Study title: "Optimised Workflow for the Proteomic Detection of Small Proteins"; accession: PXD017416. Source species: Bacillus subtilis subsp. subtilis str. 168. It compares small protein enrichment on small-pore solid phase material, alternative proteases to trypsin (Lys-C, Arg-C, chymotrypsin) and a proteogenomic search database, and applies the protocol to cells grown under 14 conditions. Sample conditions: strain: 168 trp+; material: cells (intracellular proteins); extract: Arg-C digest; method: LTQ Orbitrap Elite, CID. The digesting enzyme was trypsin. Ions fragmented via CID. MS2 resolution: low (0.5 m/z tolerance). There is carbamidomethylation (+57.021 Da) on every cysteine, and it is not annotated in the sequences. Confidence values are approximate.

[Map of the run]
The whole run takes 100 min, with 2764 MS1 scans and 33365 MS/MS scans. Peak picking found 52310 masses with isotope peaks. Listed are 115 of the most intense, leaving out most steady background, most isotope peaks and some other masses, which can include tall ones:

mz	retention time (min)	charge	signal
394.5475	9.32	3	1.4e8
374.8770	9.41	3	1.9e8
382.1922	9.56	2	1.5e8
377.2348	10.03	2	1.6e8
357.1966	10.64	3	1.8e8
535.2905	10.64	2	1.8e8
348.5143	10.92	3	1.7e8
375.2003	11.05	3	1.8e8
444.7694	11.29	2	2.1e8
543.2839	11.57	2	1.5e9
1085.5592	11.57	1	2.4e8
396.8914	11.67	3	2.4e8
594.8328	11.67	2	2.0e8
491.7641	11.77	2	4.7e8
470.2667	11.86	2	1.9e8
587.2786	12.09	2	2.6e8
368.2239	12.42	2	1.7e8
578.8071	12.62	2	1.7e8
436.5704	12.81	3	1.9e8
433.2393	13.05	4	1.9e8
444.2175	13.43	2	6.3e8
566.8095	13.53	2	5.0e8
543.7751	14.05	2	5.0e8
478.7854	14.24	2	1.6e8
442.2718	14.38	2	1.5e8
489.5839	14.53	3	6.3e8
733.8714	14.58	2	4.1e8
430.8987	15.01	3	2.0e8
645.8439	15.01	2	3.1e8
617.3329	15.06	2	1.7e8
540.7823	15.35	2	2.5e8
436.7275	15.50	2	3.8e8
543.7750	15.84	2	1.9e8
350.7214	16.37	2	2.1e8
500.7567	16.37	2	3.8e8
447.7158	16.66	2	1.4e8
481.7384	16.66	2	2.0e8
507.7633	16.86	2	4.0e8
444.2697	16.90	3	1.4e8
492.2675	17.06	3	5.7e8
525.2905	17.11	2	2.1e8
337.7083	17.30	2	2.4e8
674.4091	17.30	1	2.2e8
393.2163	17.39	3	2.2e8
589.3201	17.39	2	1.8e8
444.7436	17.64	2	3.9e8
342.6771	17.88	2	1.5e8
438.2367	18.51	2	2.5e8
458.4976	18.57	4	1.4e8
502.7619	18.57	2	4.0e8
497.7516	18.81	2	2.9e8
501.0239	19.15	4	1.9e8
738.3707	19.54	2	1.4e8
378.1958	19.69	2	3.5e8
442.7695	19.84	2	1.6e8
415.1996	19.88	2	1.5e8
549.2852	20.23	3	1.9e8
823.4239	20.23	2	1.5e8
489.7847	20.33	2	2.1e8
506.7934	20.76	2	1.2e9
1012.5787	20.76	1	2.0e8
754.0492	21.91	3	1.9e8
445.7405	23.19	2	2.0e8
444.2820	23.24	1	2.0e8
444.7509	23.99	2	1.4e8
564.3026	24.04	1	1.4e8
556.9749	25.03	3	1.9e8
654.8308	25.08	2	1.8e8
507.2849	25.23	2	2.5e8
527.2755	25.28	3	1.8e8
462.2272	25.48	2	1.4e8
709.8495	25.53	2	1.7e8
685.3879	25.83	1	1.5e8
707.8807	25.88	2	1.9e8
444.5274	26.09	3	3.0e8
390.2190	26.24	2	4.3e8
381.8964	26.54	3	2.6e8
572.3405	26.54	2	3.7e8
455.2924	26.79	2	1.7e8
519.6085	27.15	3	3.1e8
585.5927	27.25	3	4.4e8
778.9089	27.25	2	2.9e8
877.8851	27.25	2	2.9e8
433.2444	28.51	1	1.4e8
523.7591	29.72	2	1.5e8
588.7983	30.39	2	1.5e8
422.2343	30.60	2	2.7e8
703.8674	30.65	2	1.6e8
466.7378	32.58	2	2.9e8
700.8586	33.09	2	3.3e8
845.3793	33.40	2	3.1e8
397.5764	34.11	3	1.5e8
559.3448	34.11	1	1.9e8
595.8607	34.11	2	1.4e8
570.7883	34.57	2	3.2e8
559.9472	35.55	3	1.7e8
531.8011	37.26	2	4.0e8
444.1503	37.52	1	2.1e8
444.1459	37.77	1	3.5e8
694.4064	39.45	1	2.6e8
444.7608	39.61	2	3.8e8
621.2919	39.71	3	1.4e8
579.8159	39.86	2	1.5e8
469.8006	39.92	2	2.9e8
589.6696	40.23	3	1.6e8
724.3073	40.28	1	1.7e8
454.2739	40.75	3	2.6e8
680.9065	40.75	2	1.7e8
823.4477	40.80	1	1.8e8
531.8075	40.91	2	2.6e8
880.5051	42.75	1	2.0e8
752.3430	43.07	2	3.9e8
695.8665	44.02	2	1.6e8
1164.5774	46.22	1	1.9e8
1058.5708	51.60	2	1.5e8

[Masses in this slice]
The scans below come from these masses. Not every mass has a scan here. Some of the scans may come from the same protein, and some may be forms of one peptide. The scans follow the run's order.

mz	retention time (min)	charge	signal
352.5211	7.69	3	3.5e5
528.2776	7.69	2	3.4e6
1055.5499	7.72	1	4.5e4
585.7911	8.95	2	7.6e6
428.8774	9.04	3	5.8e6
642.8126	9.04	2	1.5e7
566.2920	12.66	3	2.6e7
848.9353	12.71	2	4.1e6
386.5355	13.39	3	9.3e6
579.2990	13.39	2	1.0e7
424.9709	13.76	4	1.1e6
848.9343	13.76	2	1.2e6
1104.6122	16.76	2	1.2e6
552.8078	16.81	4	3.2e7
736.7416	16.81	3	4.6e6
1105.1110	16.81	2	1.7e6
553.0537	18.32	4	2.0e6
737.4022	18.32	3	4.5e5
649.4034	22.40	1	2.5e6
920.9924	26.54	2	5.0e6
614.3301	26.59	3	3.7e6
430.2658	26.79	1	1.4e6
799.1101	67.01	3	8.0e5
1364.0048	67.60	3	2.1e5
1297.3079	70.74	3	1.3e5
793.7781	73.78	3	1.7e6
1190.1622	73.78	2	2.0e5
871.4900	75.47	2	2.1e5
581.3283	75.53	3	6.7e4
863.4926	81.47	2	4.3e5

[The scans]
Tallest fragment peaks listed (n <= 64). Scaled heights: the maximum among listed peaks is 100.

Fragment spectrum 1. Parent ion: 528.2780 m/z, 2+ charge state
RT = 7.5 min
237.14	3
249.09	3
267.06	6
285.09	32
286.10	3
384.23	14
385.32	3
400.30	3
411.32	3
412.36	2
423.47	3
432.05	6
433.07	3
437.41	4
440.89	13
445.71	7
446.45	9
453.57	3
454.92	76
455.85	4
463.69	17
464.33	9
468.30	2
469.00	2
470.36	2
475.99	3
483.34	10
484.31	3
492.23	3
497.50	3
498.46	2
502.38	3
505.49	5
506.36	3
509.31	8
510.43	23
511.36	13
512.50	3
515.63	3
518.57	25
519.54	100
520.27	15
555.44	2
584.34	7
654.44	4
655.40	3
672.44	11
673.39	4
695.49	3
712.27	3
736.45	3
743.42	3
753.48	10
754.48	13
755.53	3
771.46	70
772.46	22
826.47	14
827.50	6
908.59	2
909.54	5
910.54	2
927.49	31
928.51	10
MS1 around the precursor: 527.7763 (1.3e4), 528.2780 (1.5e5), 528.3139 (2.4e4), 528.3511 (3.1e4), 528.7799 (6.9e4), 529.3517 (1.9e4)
Interpretation: KTNQTVVHE
Conf.: 99%
Alternatives: n/a
Source protein: Large ribosomal subunit protein uL30 (rpmD, P19947)
Annotated peaks:
ion	m/z
precursor-18^2	519.54
b(8)^2	454.92
b(7)	771.46
y(2)	285.09
y(8)	927.49
b(7)+i	772.46
y(7)	826.47
y(3)	384.23
b(7)-17	754.48
b(6)	672.44
b(7)-18	753.48
y(8)+i	928.51
y(4)	483.34
y(8)^2	464.33
y(5)	584.34
y(7)+i	827.50
y(8)-18	909.54
b(6)+i	673.39
b(6)-18	654.44
y(4)+i	484.31
b(7)-17+i	755.53
y(3)+i	385.32
b(8)	908.59

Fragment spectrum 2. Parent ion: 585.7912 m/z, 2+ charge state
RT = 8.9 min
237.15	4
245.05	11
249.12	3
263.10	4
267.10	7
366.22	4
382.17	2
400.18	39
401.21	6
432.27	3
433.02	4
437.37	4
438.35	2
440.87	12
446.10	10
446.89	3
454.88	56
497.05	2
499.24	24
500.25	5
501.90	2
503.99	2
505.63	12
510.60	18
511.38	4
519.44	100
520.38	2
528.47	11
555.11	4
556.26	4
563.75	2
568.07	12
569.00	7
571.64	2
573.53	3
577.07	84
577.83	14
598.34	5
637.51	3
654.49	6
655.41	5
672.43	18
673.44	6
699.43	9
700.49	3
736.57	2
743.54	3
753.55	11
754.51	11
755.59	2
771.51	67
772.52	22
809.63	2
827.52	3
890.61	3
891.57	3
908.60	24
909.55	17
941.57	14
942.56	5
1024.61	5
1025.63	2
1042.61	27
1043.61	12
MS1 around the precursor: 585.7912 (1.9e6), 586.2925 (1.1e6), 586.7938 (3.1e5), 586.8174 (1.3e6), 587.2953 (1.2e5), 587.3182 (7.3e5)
Relative to scan 1, the neutral mass is about 115.03 Da heavier. Shared peaks include that scan's b(6), b(7), b(8) and b(8)^2. Shifted by that mass: that scan's y(2) to 400.18 (y(3) here), y(3) to 499.24 (y(4) here), y(4) to 598.34 (y(5) here), y(5) to 699.43 (y(6) here), y(7) to 941.57 (y(8) here).
Interpretation: KTNQTVVHED
Conf.: 99%
Alternatives: n/a
Source protein: Large ribosomal subunit protein uL30 (rpmD, P19947)
Annotated peaks:
ion	m/z
b(9)^2	519.44
precursor-18^2	577.07
b(7)	771.51
b(8)^2	454.88
y(3)	400.18
y(9)	1042.61
b(8)	908.60
y(4)	499.24
b(7)+i	772.52
b(6)	672.43
b(8)+i	909.55
y(8)	941.57
y(9)+i	1043.61
b(7)-17	754.51
b(7)-18	753.55
y(6)	699.43
b(6)-18	654.49
y(3)+i	401.21
b(6)+i	673.44
y(4)+i	500.25
y(5)	598.34
y(9)-18	1024.61
y(8)+i	942.56
y(2)	263.10
b(8)-17	891.57
a(7)	743.54
y(6)+i	700.49
y(7)	827.52
b(8)-18	890.61
b(7)-17+i	755.59
y(3)-18	382.17
y(9)-18+i	1025.63

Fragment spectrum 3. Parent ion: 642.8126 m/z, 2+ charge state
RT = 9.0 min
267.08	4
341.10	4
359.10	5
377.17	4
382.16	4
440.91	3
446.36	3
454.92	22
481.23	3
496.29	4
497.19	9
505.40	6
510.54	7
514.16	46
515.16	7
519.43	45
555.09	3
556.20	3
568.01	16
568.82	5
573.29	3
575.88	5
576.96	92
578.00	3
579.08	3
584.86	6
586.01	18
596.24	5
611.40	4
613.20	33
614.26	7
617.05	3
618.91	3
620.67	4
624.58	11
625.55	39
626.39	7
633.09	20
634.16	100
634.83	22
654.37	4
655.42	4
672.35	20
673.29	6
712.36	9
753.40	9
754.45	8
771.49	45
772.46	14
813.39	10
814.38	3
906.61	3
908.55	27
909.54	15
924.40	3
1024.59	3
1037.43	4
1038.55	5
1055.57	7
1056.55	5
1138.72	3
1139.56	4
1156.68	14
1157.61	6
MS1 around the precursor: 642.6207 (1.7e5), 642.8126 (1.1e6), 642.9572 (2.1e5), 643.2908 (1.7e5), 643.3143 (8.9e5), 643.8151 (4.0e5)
Relative to scan 2, this peptide measures about 114.04 Da heavier. The peaks in common include scan 2's b(6), b(7), b(8) and b(8)^2. Moved by the same mass, divided by the ion's charge: scan 2's b(9)^2 to 576.96 (b(10)^2 here), y(2) to 377.17 (y(3) here), y(3) to 514.16 (y(4) here), y(4) to 613.20 (y(5) here), y(5) to 712.36 (y(6) here).
Interpretation: KTNQTVVHEDN
Conf.: 99%
Alternatives: n/a
Source protein: Large ribosomal subunit protein uL30 (rpmD, P19947)
Annotated peaks:
ion	m/z
precursor-18^2	634.16
b(10)^2	576.96
y(4)	514.16
b(7)	771.49
b(9)^2 or y(9)-18^2	519.43
y(5)	613.20
b(8)	908.55
b(8)^2	454.92
b(6)	672.35
b(10)-18^2	568.01
b(8)+i	909.54
y(10)	1156.68
b(7)+i	772.46
y(7)	813.39
b(7)-18	753.40
y(6)	712.36
y(4)-17	497.19
y(5)+i	614.26
y(9)	1055.57
y(4)+i	515.16
b(6)+i	673.29
y(10)+i	1157.61
y(3)-18	359.10
y(9)+i	1056.55
y(5)-17	596.24
y(9)-17	1038.55
b(6)-18	654.37
y(10)-17	1139.56
y(4)-18	496.29
y(3)	377.17
y(7)+i	814.38
b(5)	573.29
y(8)-17	924.40

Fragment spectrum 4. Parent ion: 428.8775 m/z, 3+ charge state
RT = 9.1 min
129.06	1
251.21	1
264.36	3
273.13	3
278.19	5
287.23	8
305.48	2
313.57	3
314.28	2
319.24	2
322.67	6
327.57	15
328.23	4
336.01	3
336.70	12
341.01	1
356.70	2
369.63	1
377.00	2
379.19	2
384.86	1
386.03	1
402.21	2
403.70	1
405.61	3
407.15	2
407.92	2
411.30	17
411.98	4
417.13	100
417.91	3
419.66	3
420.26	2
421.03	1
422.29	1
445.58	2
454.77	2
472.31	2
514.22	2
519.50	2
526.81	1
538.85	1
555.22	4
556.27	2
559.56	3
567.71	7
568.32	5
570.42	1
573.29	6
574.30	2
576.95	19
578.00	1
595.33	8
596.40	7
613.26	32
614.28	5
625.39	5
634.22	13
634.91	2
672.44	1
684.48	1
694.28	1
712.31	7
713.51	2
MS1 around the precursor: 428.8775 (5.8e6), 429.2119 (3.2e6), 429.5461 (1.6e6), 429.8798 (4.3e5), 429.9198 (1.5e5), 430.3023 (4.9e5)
Same neutral mass as scan 3, at another charge and at about the same time. The peaks in common include that scan's b(5), b(8)^2, b(10)^2, y(5) and y(6).
Interpretation: KTNQTVVHEDN
Conf.: 99%
Alternatives: n/a
Source protein: Large ribosomal subunit protein uL30 (rpmD, P19947)
Annotated peaks:
ion	m/z
y(5)	613.26
b(10)^2	576.95
b(6)-18^2	327.57
b(6)^2	336.70
b(5)^2	287.23
y(6)	712.31
b(5)	573.29
y(5)+i	614.28
b(5)+i	574.30
b(8)^2	454.77
y(6)^2	356.70

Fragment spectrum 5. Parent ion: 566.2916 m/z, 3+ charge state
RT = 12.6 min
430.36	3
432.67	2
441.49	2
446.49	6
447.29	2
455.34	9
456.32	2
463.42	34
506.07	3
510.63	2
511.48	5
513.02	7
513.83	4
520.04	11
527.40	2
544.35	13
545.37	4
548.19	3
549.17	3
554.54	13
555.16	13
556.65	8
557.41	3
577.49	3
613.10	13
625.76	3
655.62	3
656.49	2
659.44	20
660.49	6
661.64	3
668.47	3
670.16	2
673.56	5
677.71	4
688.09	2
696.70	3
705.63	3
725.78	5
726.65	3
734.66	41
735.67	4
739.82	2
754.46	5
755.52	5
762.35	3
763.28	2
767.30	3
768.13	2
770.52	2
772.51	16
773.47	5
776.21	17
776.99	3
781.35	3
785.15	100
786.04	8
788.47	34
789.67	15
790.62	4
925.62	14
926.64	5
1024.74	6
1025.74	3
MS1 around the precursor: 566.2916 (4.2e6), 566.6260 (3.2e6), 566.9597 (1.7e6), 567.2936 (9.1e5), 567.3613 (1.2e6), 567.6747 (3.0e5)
Interpretation: KTNQ[+0.9840]TVVHEDNAAIR
Conf.: 70%
Alternatives: KTN[+0.9840]QTVVHEDNAAIR, 25%
The peaks do not settle the modification site.
Source protein: Large ribosomal subunit protein uL30 (rpmD, P19947)
Annotated peaks for the leading candidate:
ion	m/z
y(14)^2	785.15
y(13)^2	734.66
y(8)^2	463.42
y(7)	788.47
y(6)	659.44
y(14)-18^2	776.21
b(7)	772.51
y(7)+i	789.67
y(8)	925.62
y(11)^2	613.10
y(5)	544.35
b(9)^2	520.04
b(8)^2 or b(4)-18	455.34
y(9)	1024.74
y(6)+i	660.49
y(8)+i	926.64
b(6)	673.56
b(7)+i	773.47
y(5)+i	545.37
y(9)+i	1025.74
y(4)	430.36

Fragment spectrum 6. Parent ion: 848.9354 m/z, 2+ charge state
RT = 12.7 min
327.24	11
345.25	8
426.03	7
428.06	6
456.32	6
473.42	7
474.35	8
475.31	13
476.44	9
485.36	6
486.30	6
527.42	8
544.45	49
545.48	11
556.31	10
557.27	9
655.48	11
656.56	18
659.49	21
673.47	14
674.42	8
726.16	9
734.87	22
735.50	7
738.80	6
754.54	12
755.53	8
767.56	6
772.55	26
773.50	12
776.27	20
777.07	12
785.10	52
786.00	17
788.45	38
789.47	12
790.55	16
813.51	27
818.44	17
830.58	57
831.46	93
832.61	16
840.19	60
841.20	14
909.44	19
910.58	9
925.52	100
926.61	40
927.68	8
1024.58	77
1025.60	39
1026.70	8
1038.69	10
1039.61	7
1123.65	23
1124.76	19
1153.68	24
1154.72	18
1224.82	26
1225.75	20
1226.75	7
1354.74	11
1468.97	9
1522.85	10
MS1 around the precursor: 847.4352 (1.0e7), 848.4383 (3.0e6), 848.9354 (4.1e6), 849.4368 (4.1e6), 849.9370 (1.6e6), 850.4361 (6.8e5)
Interpretation: KTN[+0.9840]QTVVHEDNAAIR
Conf.: 65%
Alternatives: KTNQ[+0.9840]TVVHEDNAAIR, 30%
The peaks do not settle the modification site.
Source protein: Large ribosomal subunit protein uL30 (rpmD, P19947)
Annotated peaks for the leading candidate:
ion	m/z
y(8)	925.52
y(9)	1024.58
precursor-18^2	840.19
y(14)^2	785.10
y(5)	544.45
y(8)+i	926.61
y(9)+i	1025.60
y(7)	788.45
b(7)	772.55
y(11)	1224.82
b(10)	1153.68
y(10)	1123.65
y(6)	659.49
y(11)+i	1225.75
b(8)	909.44
y(10)+i	1124.76
b(6)-17	656.56
b(10)+i	1154.72
b(6)	673.47
b(7)-18	754.54
b(7)+i	773.50
y(7)+i	789.47
b(3)-18	327.24
b(6)-18	655.48
y(5)+i	545.48
b(9)	1038.69
b(5)-18	556.31
b(14)	1522.85
b(8)+i	910.58
b(3)	345.25
y(5)-17	527.42
b(6)+i	674.42
b(9)+i	1039.61
b(4)	473.42
b(4)-17	456.32

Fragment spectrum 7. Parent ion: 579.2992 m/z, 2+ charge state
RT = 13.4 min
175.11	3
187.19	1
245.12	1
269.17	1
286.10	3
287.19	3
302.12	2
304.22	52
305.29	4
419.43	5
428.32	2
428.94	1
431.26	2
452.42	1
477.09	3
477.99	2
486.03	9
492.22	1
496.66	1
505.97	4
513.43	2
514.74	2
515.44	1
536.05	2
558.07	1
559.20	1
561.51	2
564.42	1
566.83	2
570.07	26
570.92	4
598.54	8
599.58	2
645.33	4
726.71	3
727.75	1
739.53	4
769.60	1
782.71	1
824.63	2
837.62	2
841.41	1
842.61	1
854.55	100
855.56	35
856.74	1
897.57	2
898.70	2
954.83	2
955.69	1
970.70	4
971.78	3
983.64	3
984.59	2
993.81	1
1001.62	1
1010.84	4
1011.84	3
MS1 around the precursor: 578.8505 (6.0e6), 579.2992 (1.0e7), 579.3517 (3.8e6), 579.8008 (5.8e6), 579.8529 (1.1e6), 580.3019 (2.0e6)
Interpretation: SVIGRPEDQ[+0.9840]R
Conf.: 99%
Alternatives: n/a
Source protein: Large ribosomal subunit protein uL30 (rpmD, P19947)
Annotated peaks:
ion	m/z
b(8)	854.55
y(2)	304.22
b(8)+i	855.56
precursor-18^2	570.07
y(8)^2	486.03
y(3)	419.43
b(7)	739.53
y(5)	645.33
b(9)	983.64
y(1)	175.11
b(5)	513.43
y(9)^2	536.05
b(9)+i	984.59

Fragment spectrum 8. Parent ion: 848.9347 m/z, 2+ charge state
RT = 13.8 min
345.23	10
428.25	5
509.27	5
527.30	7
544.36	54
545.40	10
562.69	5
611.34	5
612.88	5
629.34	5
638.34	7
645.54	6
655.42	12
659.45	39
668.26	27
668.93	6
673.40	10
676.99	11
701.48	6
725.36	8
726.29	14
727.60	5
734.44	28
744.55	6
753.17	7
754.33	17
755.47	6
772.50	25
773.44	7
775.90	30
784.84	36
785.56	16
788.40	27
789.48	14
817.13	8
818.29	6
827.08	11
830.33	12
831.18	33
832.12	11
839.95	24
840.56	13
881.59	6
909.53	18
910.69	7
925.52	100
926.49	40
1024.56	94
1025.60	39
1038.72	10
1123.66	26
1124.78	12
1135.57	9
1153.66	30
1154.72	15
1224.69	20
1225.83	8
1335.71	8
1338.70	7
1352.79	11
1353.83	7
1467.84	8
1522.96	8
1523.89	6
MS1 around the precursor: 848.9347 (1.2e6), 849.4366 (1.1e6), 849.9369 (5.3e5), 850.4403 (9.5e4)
Interpretation: KTN[+0.9840]QTVVHEDNAAIR
Conf.: 90%
Alternatives: KTNQ[+0.9840]TVVHEDNAAIR, 5%
The peaks do not settle the modification site.
Source protein: Large ribosomal subunit protein uL30 (rpmD, P19947)
Annotated peaks for the leading candidate:
ion	m/z
y(8)	925.52
y(9)	1024.56
y(5)	544.36
y(8)+i	926.49
y(9)+i	1025.60
y(6)	659.45
y(14)^2	784.84
b(10)	1153.66
y(14)-18^2	775.90
y(13)^2	734.44
y(7)	788.40
y(10)	1123.66
b(7)	772.50
precursor-18^2	839.95
y(11)	1224.69
b(8)	909.53
b(10)+i	1154.72
y(7)+i	789.48
b(6)-18	655.42
y(10)+i	1124.78
y(12)^2	676.99
y(12)	1352.79
b(9)	1038.72
b(3)	345.23
b(6)	673.40
y(5)+i	545.40
b(10)-18	1135.57
b(14)	1522.96
y(11)+i	1225.83
y(12)-17	1335.71
y(13)	1467.84
y(5)-17	527.30
b(12)	1338.70
b(8)+i	910.69
b(7)+i	773.44
y(12)+i	1353.83
a(8)	881.59
a(7)	744.55
b(14)+i	1523.89
a(6)	645.54
y(11)^2	612.88

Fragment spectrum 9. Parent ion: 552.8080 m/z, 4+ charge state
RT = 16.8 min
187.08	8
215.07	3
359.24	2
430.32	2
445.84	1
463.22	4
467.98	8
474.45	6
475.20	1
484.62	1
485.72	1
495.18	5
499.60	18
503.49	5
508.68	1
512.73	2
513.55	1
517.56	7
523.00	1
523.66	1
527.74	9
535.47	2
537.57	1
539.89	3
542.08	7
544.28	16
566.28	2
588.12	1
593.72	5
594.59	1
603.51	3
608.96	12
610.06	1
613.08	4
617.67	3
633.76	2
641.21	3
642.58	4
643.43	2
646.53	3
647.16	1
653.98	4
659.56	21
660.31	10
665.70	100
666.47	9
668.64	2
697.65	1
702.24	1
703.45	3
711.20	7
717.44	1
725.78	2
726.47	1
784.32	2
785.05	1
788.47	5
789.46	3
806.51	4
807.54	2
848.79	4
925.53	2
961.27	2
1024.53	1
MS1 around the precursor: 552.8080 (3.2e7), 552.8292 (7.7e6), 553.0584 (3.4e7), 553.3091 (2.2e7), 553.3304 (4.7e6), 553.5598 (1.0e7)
Against scan 8, the neutral mass is about 511.35 Da heavier. Shared peaks include that scan's y(5), y(6), y(7) and y(11)^2.
Interpretation: TLGLKKTNQTVVHEDNAAIR
Conf.: 99%
Alternatives: n/a
Source protein: Large ribosomal subunit protein uL30 (rpmD, P19947)
Annotated peaks:
ion	m/z
y(18)^3	665.70
y(6)	659.56
y(5)	544.28
y(16)^3	608.96
a(2)	187.08
b(13)^2	711.20
y(7)	788.47
y(11)^2	613.08
y(15)^2	848.79
b(2)	215.07
y(7)+i	789.46
y(3)	359.24
y(4)	430.32

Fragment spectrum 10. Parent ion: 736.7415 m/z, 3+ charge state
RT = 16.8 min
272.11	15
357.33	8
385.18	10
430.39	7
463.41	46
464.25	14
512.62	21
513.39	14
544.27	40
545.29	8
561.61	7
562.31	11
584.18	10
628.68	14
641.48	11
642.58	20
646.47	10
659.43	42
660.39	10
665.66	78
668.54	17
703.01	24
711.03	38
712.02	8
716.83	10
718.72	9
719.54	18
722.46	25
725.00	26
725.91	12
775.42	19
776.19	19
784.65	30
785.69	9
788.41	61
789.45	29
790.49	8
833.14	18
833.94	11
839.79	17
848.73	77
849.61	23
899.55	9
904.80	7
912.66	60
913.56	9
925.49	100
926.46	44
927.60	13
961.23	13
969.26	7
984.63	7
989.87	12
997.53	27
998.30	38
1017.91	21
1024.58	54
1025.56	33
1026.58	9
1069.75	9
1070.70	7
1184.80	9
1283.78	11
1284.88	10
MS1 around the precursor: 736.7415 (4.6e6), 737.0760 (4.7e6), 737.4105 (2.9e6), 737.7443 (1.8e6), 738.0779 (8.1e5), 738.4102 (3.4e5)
Same neutral mass as scan 9, at another charge and at about the same time. The peaks in common include scan 9's b(13)^2, y(4), y(5), y(6), y(7), y(15)^2 and y(18)^3.
Interpretation: TLGLKKTNQTVVHEDNAAIR
Conf.: 99%
Alternatives: n/a
Source protein: Large ribosomal subunit protein uL30 (rpmD, P19947)
Annotated peaks:
ion	m/z
y(8)	925.49
y(18)^3	665.66
y(15)^2	848.73
y(7)	788.41
y(16)^2	912.66
y(9)	1024.58
y(8)^2	463.41
y(8)+i	926.46
y(6)	659.43
y(5)	544.27
b(13)^2	711.03
y(9)+i	1025.56
y(14)^2	784.65
y(7)+i	789.45
y(18)^2	997.53
y(13)-18^2	725.00
b(19)^2	1017.91
b(12)^2	642.58
b(14)^2 or y(14)-18^2	775.42
b(15)^2	833.14
b(3)	272.11
b(18)^2	961.23
b(12)	1283.78
y(10)^2	562.31
b(6)	641.48
b(12)+i	1284.88
y(17)^3	646.47
b(4)	385.18
y(6)+i	660.39
b(11)	1184.80
a(4)	357.33
y(5)+i	545.29
b(9)	984.63
y(17)^2	969.26
y(4)	430.39

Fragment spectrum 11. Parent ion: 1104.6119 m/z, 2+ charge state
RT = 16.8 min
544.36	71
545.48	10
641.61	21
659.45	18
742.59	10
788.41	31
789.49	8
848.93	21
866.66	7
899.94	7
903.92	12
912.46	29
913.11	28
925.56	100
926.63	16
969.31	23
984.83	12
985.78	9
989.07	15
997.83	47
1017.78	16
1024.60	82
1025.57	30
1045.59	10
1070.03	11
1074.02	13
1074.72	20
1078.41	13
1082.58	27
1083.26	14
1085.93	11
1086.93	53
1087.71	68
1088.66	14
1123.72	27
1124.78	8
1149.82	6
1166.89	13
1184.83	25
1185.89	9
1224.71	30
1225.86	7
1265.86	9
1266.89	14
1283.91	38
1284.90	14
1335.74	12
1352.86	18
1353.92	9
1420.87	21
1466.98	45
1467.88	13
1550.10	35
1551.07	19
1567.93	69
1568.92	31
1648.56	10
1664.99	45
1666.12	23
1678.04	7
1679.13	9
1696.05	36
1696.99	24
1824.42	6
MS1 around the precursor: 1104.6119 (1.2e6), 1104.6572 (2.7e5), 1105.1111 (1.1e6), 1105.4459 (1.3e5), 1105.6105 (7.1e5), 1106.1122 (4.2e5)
Same neutral mass as scan 9, at another charge and at about the same time. Shared peaks include scan 9's y(5), y(6) and y(7).
Interpretation: TLGLKKTNQTVVHEDNAAIR
Conf.: 99%
Alternatives: n/a
Source protein: Large ribosomal subunit protein uL30 (rpmD, P19947)
Annotated peaks:
ion	m/z
y(8)	925.56
y(9)	1024.60
y(5)	544.36
y(14)	1567.93
y(18)^2	997.83
b(15)	1664.99
y(13)	1466.98
b(12)	1283.91
y(15)	1696.05
b(14)	1550.10
y(7)	788.41
y(14)+i	1568.92
y(9)+i	1025.57
y(11)	1224.71
y(10)	1123.72
b(11)	1184.83
y(15)+i	1696.99
b(15)+i	1666.12
y(17)^2	969.31
b(13)	1420.87
b(6)	641.61
b(14)+i	1551.07
y(12)	1352.86
y(6)	659.45
y(8)+i	926.63
b(19)^2	1017.78
b(12)-17	1266.89
b(12)+i	1284.90
b(11)-18	1166.89
y(13)+i	1467.88
y(12)-17	1335.74
b(9)	984.83
y(5)+i	545.48
b(7)	742.59
b(9)+i	985.78
y(15)-18+i	1679.13
b(11)+i	1185.89
y(12)+i	1353.92
b(12)-18	1265.86
y(10)+i	1124.78
y(7)+i	789.49
y(15)-18	1678.04
y(11)+i	1225.86

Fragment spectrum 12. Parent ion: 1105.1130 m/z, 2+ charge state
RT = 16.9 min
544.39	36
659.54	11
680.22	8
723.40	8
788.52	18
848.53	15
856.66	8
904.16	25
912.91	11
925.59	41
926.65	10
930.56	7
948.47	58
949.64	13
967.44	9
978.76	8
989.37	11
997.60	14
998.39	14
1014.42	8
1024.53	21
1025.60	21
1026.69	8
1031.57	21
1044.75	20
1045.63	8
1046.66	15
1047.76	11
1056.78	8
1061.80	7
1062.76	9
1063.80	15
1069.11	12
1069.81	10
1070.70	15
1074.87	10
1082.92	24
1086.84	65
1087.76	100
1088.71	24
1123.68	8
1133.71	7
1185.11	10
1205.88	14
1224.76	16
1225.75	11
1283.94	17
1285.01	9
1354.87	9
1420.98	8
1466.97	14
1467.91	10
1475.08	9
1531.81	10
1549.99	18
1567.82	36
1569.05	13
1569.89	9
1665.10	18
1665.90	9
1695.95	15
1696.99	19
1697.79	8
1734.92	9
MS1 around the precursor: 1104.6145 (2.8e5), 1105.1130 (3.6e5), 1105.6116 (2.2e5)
Interpretation: TLGLKKTNQTVVHEDNAAIR picked at isotope +1
Conf.: 99%
Alternatives: n/a
Source protein: Large ribosomal subunit protein uL30 (rpmD, P19947)
Annotated peaks:
ion	m/z
y(8)	925.59
y(5)	544.39
y(14)	1567.82
y(9)	1024.53
y(15)+i	1696.99
b(15)	1665.10
b(14)	1549.99
y(7)	788.52
b(12)	1283.94
y(11)	1224.76
y(15)	1695.95
y(15)^2	848.53
y(18)^2	997.60
y(13)	1466.97
y(11)+i	1225.75
y(6)	659.54
y(13)+i	1467.91
y(8)+i	926.65
b(12)+i	1285.01
y(10)	1123.68
b(8)	856.66
b(13)	1420.98

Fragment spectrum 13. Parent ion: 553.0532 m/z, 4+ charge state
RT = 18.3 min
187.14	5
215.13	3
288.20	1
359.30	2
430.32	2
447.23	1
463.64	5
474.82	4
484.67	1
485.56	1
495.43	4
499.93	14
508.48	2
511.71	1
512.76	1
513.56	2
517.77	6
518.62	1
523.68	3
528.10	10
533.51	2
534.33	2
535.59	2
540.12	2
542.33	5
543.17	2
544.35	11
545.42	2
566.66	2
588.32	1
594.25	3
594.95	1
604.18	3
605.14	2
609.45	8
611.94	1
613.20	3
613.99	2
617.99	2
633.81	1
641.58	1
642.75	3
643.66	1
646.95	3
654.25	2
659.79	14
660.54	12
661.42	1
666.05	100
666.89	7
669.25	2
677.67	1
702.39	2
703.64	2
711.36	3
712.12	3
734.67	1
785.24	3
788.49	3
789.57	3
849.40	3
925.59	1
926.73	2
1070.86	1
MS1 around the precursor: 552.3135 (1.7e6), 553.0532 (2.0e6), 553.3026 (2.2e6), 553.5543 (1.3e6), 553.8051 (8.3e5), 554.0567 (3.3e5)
Interpretation: TLGLKKTNQ[+0.9840]TVVHEDNAAIR
Conf.: 40%
Alternatives: TLGLKKTN[+0.9840]QTVVHEDNAAIR, 20%; TLGLKKTNQTVVHEDN[+0.9840]AAIR, 15%; TLGLKKTNQTVVHEDNAAIR picked at isotope +1, 10%
Source protein: Large ribosomal subunit protein uL30 (rpmD, P19947)
Annotated peaks for the leading candidate:
ion	m/z
y(18)^3	666.05
y(18)-18^3 or y(6)	659.79
y(5)	544.35
y(16)^3	609.45
a(2)	187.14
b(5)-18	495.43
y(11)^2	613.20
y(7)	788.49
y(14)^2	785.24
b(2)	215.13
b(5)	513.56
y(5)+i	545.42
y(4)	430.32

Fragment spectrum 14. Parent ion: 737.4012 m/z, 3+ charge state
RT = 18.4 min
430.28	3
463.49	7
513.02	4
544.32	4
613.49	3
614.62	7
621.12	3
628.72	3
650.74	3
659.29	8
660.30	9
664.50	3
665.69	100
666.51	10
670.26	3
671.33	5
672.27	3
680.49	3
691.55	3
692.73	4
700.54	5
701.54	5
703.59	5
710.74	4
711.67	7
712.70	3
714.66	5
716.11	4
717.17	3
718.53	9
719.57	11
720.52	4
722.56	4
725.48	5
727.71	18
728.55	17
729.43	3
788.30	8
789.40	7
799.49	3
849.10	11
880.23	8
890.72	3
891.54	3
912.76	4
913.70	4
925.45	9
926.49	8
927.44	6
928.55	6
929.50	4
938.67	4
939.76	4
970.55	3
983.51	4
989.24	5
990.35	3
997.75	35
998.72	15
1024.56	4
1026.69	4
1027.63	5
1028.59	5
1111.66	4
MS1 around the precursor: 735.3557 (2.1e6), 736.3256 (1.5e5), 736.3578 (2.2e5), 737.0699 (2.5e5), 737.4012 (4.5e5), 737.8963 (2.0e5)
Interpretation: TLGLKKTN[+0.9840]QTVVHEDNAAIR picked at isotope +1
Conf.: 50%
Alternatives: TLGLKKTNQTVVHEDNAAIR picked at isotope +2, 15%; TLGLKKTNQ[+0.9840]TVVHEDNAAIR picked at isotope +1, 15%; TLGLKKTNQTVVHEDN[+0.9840]AAIR picked at isotope +1, 5%
The 1 Da shift has two readings: isotope or deamidation.
Source protein: Large ribosomal subunit protein uL30 (rpmD, P19947)
Annotated peaks for the leading candidate:
ion	m/z
y(18)^3	665.69
y(18)^2	997.75
y(15)^2	849.10
y(8)	925.45
y(7)	788.30
y(6)	659.29
y(9)	1024.56
y(5)	544.32
y(4)	430.28

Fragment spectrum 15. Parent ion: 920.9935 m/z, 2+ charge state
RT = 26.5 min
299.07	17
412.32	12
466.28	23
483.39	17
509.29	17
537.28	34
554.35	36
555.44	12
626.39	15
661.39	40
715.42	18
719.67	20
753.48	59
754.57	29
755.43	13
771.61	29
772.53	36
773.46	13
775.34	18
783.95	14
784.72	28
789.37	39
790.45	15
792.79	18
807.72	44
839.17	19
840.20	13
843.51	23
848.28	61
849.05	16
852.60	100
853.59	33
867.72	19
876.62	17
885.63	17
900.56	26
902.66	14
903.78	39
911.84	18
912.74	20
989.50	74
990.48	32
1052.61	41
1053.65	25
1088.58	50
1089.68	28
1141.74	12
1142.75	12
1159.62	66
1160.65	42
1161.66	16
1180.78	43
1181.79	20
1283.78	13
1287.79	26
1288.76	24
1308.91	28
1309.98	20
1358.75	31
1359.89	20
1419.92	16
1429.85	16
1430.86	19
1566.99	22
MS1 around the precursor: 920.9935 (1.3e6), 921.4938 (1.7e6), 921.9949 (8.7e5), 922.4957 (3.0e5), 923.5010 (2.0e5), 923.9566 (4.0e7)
Interpretation: NLALAAKAVAEQKEEQGA
Conf.: 99%
Alternatives: n/a
Source protein: Large ribosomal subunit protein uL10 (rplJ, P42923)
Annotated peaks:
ion	m/z
b(9)	852.60
y(9)	989.50
y(11)	1159.62
b(16)^2	848.28
b(8)	753.48
y(10)	1088.58
y(16)^2	807.72
b(12)	1180.78
y(11)+i	1160.65
b(11)	1052.61
y(6)	661.39
y(7)	789.37
b(6)	554.35
b(6)-17	537.28
b(9)+i	853.59
y(9)+i	990.48
y(13)	1358.75
b(8)+i	754.57
y(10)+i	1089.68
b(13)	1308.91
y(12)	1287.79
b(11)+i	1053.65
y(12)+i	1288.76
b(5)-17	466.28
b(15)	1566.99
b(12)+i	1181.79
b(14)^2	719.67
y(13)+i	1359.89
b(13)+i	1309.98
y(14)^2	715.42
b(5)	483.39
b(17)^2	876.62
y(14)	1429.85
b(14)-18	1419.92
y(7)+i	790.45
b(15)^2	783.95
b(4)	412.32
b(6)+i	555.44

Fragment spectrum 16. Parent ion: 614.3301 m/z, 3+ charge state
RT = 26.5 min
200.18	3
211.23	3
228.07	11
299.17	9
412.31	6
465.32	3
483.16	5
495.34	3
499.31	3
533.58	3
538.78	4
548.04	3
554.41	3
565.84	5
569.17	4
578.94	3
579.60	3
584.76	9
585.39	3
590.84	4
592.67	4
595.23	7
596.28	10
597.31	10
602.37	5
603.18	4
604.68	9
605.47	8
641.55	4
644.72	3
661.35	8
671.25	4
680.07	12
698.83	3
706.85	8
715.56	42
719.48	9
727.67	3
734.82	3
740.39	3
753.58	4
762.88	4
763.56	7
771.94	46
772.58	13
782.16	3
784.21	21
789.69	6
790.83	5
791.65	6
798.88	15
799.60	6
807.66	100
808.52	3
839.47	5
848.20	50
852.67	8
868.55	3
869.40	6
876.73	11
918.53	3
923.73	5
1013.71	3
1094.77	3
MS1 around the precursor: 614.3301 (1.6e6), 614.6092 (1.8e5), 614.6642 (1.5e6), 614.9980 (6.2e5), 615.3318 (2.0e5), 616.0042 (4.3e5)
Same neutral mass as scan 15, at another charge and at about the same time. Shared peaks include that scan's b(9), b(14)^2, b(15)^2, b(16)^2, b(17)^2, y(6), y(14)^2 and y(16)^2.
Interpretation: NLALAAKAVAEQKEEQGA
Conf.: 99%
Alternatives: n/a
Source protein: Large ribosomal subunit protein uL10 (rplJ, P42923)
Annotated peaks:
ion	m/z
y(16)^2	807.66
b(16)^2	848.20
y(15)^2	771.94
y(14)^2	715.56
b(15)^2	784.21
y(13)^2	680.07
b(17)^2	876.73
b(2)	228.07
b(3)	299.17
b(17)^3	584.76
b(14)^2	719.48
b(9)	852.67
y(14)-17^2 or y(14)-18^2	706.85
y(6)	661.35
b(4)	412.31
b(10)	923.73
b(8)	753.58
b(12)^2	590.84
b(2)-17	211.23
y(9)^2	495.34
a(2)	200.18
b(5)-18	465.32
b(6)	554.41
y(8)	918.53

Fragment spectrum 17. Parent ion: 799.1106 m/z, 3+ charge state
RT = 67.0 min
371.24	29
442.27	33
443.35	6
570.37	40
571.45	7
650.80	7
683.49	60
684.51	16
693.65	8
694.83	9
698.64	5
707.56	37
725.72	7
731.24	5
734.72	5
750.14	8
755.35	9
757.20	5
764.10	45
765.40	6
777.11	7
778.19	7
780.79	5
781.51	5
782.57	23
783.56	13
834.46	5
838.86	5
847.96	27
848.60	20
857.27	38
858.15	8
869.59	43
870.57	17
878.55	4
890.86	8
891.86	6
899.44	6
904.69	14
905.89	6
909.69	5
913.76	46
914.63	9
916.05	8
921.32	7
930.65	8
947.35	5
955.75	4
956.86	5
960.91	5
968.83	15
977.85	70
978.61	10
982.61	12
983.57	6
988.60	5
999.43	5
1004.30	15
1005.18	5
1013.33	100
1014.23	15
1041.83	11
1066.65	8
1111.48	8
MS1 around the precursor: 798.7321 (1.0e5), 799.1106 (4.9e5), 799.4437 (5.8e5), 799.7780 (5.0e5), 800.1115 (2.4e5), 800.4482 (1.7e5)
Interpretation: AELPSREGLLSM[+15.9949]LLSVLQAPVR
Conf.: 99%
Alternatives: n/a
Source protein: Large ribosomal subunit protein uL10 (rplJ, P42923)
Annotated peaks:
ion	m/z
b(19)^2	1013.33
b(18)^2	977.85
y(6)	683.49
b(17)^2	913.76
b(14)^2	764.10
y(8)	869.59
y(5)	570.37
b(16)^2	857.27
b(13)^2	707.56
y(4)	442.27
y(3)	371.24
b(16)-18^2	847.96
y(7)	782.57
y(8)+i	870.57
y(6)+i	684.51
b(19)-18^2	1004.30
b(17)-18^2	904.69
y(7)+i	783.56
y(9)	982.61
y(19)^2	1041.83
y(19)^3	694.83
b(21)^2	1111.48
b(10)	1066.65
b(12)^2	650.80
y(5)+i	571.45
y(4)+i	443.35
y(9)+i	983.57
b(7)-18	765.40

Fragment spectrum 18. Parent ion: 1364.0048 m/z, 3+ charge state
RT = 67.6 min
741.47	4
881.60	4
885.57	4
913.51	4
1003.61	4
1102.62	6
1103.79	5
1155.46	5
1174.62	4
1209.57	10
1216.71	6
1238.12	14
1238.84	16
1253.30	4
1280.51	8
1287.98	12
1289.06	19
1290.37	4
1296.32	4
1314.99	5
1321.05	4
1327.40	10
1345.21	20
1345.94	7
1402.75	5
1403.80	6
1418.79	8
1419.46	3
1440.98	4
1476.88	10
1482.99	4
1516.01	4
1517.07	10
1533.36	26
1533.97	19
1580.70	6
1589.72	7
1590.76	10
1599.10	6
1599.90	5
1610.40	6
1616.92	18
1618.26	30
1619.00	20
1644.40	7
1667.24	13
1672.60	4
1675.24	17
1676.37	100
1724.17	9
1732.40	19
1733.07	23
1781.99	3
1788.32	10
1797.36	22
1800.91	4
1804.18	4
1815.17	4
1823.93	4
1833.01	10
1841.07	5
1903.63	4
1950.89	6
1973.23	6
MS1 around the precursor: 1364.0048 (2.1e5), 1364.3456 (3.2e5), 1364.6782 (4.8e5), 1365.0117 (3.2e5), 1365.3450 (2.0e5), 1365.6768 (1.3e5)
Interpretation: AVEQAELNGLNDFLTGPN[+0.9840]AIAFSTEDVVAPAKVLNDFAK
Conf.: 35%
Alternatives: AVEQAELNGLNDFLTGPNAIAFSTEDVVAPAKVLN[+0.9840]DFAK, 15%; something else, 50%
The peaks do not settle the modification site.
Source protein: Large ribosomal subunit protein uL10 (rplJ, P42923), if the peptide is right
Annotated peaks for the leading candidate:
ion	m/z
y(31)^2	1618.26
y(29)^2	1533.36
b(35)-17^2 or b(35)-18^2	1797.36
y(26)^2	1345.21
y(25)^2	1289.06
y(32)^2	1675.24
y(24)^2 or b(24)^2	1238.12
y(23)^2	1209.57
y(27)^2	1418.79
y(30)^2	1589.72
y(10)	1102.62
y(18)	1950.89
b(7)	741.47

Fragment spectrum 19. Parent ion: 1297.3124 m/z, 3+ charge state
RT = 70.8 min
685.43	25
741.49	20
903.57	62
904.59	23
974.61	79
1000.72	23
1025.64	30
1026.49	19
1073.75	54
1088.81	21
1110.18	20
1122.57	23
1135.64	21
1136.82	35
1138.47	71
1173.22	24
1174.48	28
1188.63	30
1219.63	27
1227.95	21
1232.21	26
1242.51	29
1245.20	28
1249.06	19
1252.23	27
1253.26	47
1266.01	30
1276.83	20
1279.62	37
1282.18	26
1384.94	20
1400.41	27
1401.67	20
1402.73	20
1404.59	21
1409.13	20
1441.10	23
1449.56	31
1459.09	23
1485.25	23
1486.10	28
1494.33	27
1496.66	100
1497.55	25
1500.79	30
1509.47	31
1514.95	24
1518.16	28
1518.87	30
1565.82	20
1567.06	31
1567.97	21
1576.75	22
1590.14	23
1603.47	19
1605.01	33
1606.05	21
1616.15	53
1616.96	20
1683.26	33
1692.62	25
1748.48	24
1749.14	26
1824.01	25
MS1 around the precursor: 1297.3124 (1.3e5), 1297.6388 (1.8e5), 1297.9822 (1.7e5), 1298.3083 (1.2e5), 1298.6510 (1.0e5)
Interpretation: AVEQAELNGLNDFLTGPNAIAFSTEDVVAPAKVLNDF
Conf.: 90%
Alternatives: n/a
Source protein: Large ribosomal subunit protein uL10 (rplJ, P42923)
Annotated peaks:
ion	m/z
y(9)	974.61
y(22)^2	1138.47
y(8)	903.57
y(10)	1073.75
b(15)	1616.15
b(33)-18^2	1683.26
y(15)	1605.01
b(10)	1025.64
y(23)^2	1188.63
y(14) or y(29)^2	1518.16
y(24)^2	1245.20
b(27)-18^2	1400.41
b(29)^2	1494.33
b(14)	1514.95
b(34)^2	1748.48
y(8)+i	904.59
b(28)^2	1459.09
y(15)+i	1606.05
b(13)	1401.67
b(7)	741.49
b(15)+i	1616.96
b(13)+i	1402.73
b(10)+i	1026.49

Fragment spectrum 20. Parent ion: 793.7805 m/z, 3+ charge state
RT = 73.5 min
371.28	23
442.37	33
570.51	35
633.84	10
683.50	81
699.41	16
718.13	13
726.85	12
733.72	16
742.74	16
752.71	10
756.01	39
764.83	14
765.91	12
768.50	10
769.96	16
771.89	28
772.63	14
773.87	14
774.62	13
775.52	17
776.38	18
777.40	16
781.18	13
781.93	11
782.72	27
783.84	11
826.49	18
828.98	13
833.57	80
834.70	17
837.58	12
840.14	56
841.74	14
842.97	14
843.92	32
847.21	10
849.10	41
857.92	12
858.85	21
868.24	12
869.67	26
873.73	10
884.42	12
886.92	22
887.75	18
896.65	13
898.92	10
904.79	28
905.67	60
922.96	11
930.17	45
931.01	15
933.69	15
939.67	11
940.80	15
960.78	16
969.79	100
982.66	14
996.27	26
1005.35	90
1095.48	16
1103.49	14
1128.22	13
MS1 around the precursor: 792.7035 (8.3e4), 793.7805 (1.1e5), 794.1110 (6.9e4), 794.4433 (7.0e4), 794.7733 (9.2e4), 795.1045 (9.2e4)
Against scan 17, the neutral mass is about 15.99 Da lighter. The peaks in common include scan 17's y(3), y(4), y(5), y(6), y(7), y(8) and y(9). Moved by the same mass, divided by the ion's charge: that scan's b(13)^2 to 699.41, b(14)^2 to 756.01, b(16)^2 to 849.10, b(17)^2 to 905.67, b(18)^2 to 969.79.
Interpretation: AELPSREGLLSMLLSVLQAPVR
Conf.: 99%
Alternatives: n/a
Source protein: Large ribosomal subunit protein uL10 (rplJ, P42923)
Annotated peaks:
ion	m/z
b(18)^2	969.79
b(19)^2	1005.35
y(6)	683.50
b(17)^2	905.67
b(16)^2	849.10
b(14)^2	756.01
y(5)	570.51
y(4)	442.37
y(7)	782.72
y(8)	869.67
y(3)	371.28
b(13)^2	699.41
b(21)^2	1103.49
y(9)	982.66
y(7)+i	783.84

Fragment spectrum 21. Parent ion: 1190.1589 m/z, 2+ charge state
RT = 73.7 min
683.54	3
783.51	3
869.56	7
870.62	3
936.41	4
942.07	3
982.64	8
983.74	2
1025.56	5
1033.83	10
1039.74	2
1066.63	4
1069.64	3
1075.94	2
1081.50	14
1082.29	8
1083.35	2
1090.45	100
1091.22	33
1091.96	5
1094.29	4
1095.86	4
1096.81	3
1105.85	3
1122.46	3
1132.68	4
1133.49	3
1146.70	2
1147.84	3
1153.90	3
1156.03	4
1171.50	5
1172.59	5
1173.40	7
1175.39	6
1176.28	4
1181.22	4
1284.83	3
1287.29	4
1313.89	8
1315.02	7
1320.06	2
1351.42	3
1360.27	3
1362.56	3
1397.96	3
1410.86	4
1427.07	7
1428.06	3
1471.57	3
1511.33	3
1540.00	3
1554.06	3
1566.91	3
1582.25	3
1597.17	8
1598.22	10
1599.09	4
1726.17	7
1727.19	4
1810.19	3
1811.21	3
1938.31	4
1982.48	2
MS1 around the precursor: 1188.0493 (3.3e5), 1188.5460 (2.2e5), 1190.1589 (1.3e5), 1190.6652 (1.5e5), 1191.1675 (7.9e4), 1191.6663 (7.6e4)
Same neutral mass as scan 20, in a different charge state and at about the same time. Recurring here: that scan's y(6), y(8) and y(9).
Interpretation: AELPSREGLLSMLLSVLQAPVR
Conf.: 99%
Alternatives: n/a
Source protein: Large ribosomal subunit protein uL10 (rplJ, P42923)
Annotated peaks:
ion	m/z
y(20)^2	1090.45
y(20)-18^2	1081.50
y(19)^2	1033.83
b(15)	1598.22
y(9)	982.64
y(15)	1597.17
y(12)	1313.89
y(8)	869.56
y(12)+i	1315.02
y(13)	1427.07
y(16)	1726.17
b(15)+i	1599.09
b(18)	1938.31
y(16)+i	1727.19
y(10)	1095.86
b(10)	1066.63
y(14)	1540.00
y(10)+i	1096.81
b(17)+i	1811.21
b(7)	783.51
y(6)	683.54
y(8)+i	870.62
y(13)+i	1428.06
b(12)	1284.83
b(11)	1153.90
b(17)	1810.19
b(13)	1397.96
y(9)+i	983.74

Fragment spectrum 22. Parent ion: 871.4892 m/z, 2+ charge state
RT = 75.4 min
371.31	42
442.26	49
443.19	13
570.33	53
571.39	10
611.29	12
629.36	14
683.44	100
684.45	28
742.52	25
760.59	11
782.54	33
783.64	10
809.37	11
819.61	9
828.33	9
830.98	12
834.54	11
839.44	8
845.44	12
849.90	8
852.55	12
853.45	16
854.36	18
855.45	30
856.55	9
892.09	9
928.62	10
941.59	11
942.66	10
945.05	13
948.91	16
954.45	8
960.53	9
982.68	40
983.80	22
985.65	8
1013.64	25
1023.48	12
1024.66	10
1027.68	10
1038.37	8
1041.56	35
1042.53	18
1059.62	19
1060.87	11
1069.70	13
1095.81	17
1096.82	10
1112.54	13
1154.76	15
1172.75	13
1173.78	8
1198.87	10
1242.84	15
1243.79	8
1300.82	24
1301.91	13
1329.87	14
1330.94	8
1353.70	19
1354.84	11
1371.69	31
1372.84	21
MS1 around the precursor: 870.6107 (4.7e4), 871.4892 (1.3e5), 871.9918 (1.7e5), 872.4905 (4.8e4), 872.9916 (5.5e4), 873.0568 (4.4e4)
Compared with scan 17, the neutral mass is about 653.35 Da lighter. Shared peaks include scan 17's y(3), y(4), y(5), y(6), y(7) and y(9).
Interpretation: EGLLSM[+15.9949]LLSVLQAPVR
Conf.: 99%
Alternatives: n/a
Source protein: Large ribosomal subunit protein uL10 (rplJ, P42923)
Annotated peaks:
ion	m/z
y(6)	683.44
y(5)	570.33
y(4)	442.26
y(3)	371.31
y(9)	982.68
b(10)-18	1041.56
y(7)	782.54
b(13)	1371.69
b(8)-18	855.45
y(6)+i	684.45
b(7)-18	742.52
b(12)	1300.82
y(9)+i	983.80
b(13)+i	1372.84
b(10)	1059.62
b(13)-18	1353.70
b(10)-18+i	1042.53
y(10)	1095.81
y(11)	1242.84
b(11)-18	1154.76
b(6)-18	629.36
y(12)	1329.87
b(12)+i	1301.91
b(11)	1172.75
y(4)+i	443.19
y(8)-17	852.55
b(13)-18+i	1354.84
b(7)	760.59
y(10)+i	1096.82
y(5)+i	571.39
y(7)+i	783.64
b(8)-18+i	856.55
b(9)	960.53
b(11)+i	1173.78
y(12)+i	1330.94
y(11)+i	1243.79

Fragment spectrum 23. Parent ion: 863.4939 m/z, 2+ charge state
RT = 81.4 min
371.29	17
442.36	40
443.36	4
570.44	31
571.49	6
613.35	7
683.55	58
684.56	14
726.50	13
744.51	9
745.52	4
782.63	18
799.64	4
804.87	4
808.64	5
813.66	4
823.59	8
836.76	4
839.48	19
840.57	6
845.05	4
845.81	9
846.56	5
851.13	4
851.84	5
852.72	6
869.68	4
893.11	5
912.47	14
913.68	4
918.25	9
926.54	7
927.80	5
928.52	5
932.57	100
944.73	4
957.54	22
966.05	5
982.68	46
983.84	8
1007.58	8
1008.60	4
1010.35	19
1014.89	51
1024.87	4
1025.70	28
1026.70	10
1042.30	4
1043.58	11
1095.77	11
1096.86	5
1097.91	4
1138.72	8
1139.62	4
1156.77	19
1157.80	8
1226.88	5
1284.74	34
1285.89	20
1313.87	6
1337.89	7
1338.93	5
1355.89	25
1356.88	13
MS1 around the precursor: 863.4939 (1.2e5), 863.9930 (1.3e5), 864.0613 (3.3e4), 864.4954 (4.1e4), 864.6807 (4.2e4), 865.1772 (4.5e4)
Against scan 22, this peptide measures about 15.99 Da lighter. The peaks in common include that scan's y(3), y(4), y(5), y(6), y(7), y(9) and y(10). Moved by the same mass: scan 22's b(7) to 744.51, b(9) to 944.73, b(10) to 1043.58, b(11) to 1156.77, b(12) to 1284.74.
Interpretation: EGLLSMLLSVLQAPVR
Conf.: 99%
Alternatives: n/a
Source protein: Large ribosomal subunit protein uL10 (rplJ, P42923)
Annotated peaks:
ion	m/z
y(6)	683.55
y(9)	982.68
y(4)	442.36
b(12)	1284.74
y(5)	570.44
b(10)-18	1025.70
b(13)	1355.89
b(12)+i	1285.89
b(8)-18	839.48
b(11)	1156.77
y(7)	782.63
y(3)	371.29
y(6)+i	684.56
b(7)-18	726.50
b(13)+i	1356.88
y(10)	1095.77
b(10)	1043.58
b(10)-18+i	1026.70
b(7)	744.51
y(9)+i	983.84
b(11)-18	1138.72
b(11)+i	1157.80
b(6)-18	613.35
b(13)-18	1337.89
b(9)-18	926.54
y(12)	1313.87
y(5)+i	571.49
b(8)-18+i	840.57
y(10)+i	1096.86
y(11)	1226.88
y(8)	869.68
y(4)+i	443.36
b(9)	944.73
b(7)+i	745.52
b(11)-18+i	1139.62

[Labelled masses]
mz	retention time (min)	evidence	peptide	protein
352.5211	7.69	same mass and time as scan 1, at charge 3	KTNQTVVHE	rpmD
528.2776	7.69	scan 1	KTNQTVVHE	rpmD
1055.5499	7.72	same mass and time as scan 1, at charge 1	KTNQTVVHE	rpmD
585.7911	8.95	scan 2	KTNQTVVHED	rpmD
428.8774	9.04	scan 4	KTNQTVVHEDN	rpmD
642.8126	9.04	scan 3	KTNQTVVHEDN	rpmD
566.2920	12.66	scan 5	KTNQ[+0.9840]TVVHEDNAAIR (site uncertain)	rpmD
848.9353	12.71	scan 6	KTN[+0.9840]QTVVHEDNAAIR (site uncertain)	rpmD
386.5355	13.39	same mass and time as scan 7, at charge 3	SVIGRPEDQ[+0.9840]R	rpmD
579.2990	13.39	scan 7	SVIGRPEDQ[+0.9840]R	rpmD
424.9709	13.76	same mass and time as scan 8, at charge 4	KTN[+0.9840]QTVVHEDNAAIR (site uncertain)	rpmD
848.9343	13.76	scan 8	KTN[+0.9840]QTVVHEDNAAIR (site uncertain)	rpmD
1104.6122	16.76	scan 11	TLGLKKTNQTVVHEDNAAIR	rpmD
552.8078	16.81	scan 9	TLGLKKTNQTVVHEDNAAIR	rpmD
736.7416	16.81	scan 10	TLGLKKTNQTVVHEDNAAIR	rpmD
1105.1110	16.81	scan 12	TLGLKKTNQTVVHEDNAAIR picked at isotope +1	rpmD
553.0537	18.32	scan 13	TLGLKKTNQ[+0.9840]TVVHEDNAAIR (modification uncertain)	rpmD
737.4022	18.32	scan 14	TLGLKKTN[+0.9840]QTVVHEDNAAIR picked at isotope +1 (uncertain)	rpmD
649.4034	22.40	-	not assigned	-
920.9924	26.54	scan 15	NLALAAKAVAEQKEEQGA	rplJ
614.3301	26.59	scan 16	NLALAAKAVAEQKEEQGA	rplJ
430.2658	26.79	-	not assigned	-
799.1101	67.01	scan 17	AELPSREGLLSM[+15.9949]LLSVLQAPVR	rplJ
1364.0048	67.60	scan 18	AVEQAELNGLNDFLTGPN[+0.9840]AIAFSTEDVVAPAKVLNDFAK (only a guess)	rplJ, if the peptide is right
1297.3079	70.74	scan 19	AVEQAELNGLNDFLTGPNAIAFSTEDVVAPAKVLNDF	rplJ
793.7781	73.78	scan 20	AELPSREGLLSMLLSVLQAPVR	rplJ
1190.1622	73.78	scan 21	AELPSREGLLSMLLSVLQAPVR	rplJ
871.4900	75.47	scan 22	EGLLSM[+15.9949]LLSVLQAPVR	rplJ
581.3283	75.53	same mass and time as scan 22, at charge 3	EGLLSM[+15.9949]LLSVLQAPVR	rplJ
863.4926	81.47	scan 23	EGLLSMLLSVLQAPVR	rplJ

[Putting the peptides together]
- Scans 1, 2, 3, 4, 5, 6, 7, 8, 9, 10, 11, 12, 13 and 14: 6 peptides of Large ribosomal subunit protein uL30 (rpmD, P19947). These scans cover residues 11-20 and 25-44 of its 59 residues.
- Scans 15, 16, 17, 19, 20, 21, 22 and 23: 4 peptides of Large ribosomal subunit protein uL10 (rplJ, P42923). These scans cover residues 63-99 and 127-166 of its 166 residues. Scan 18 may belong here too.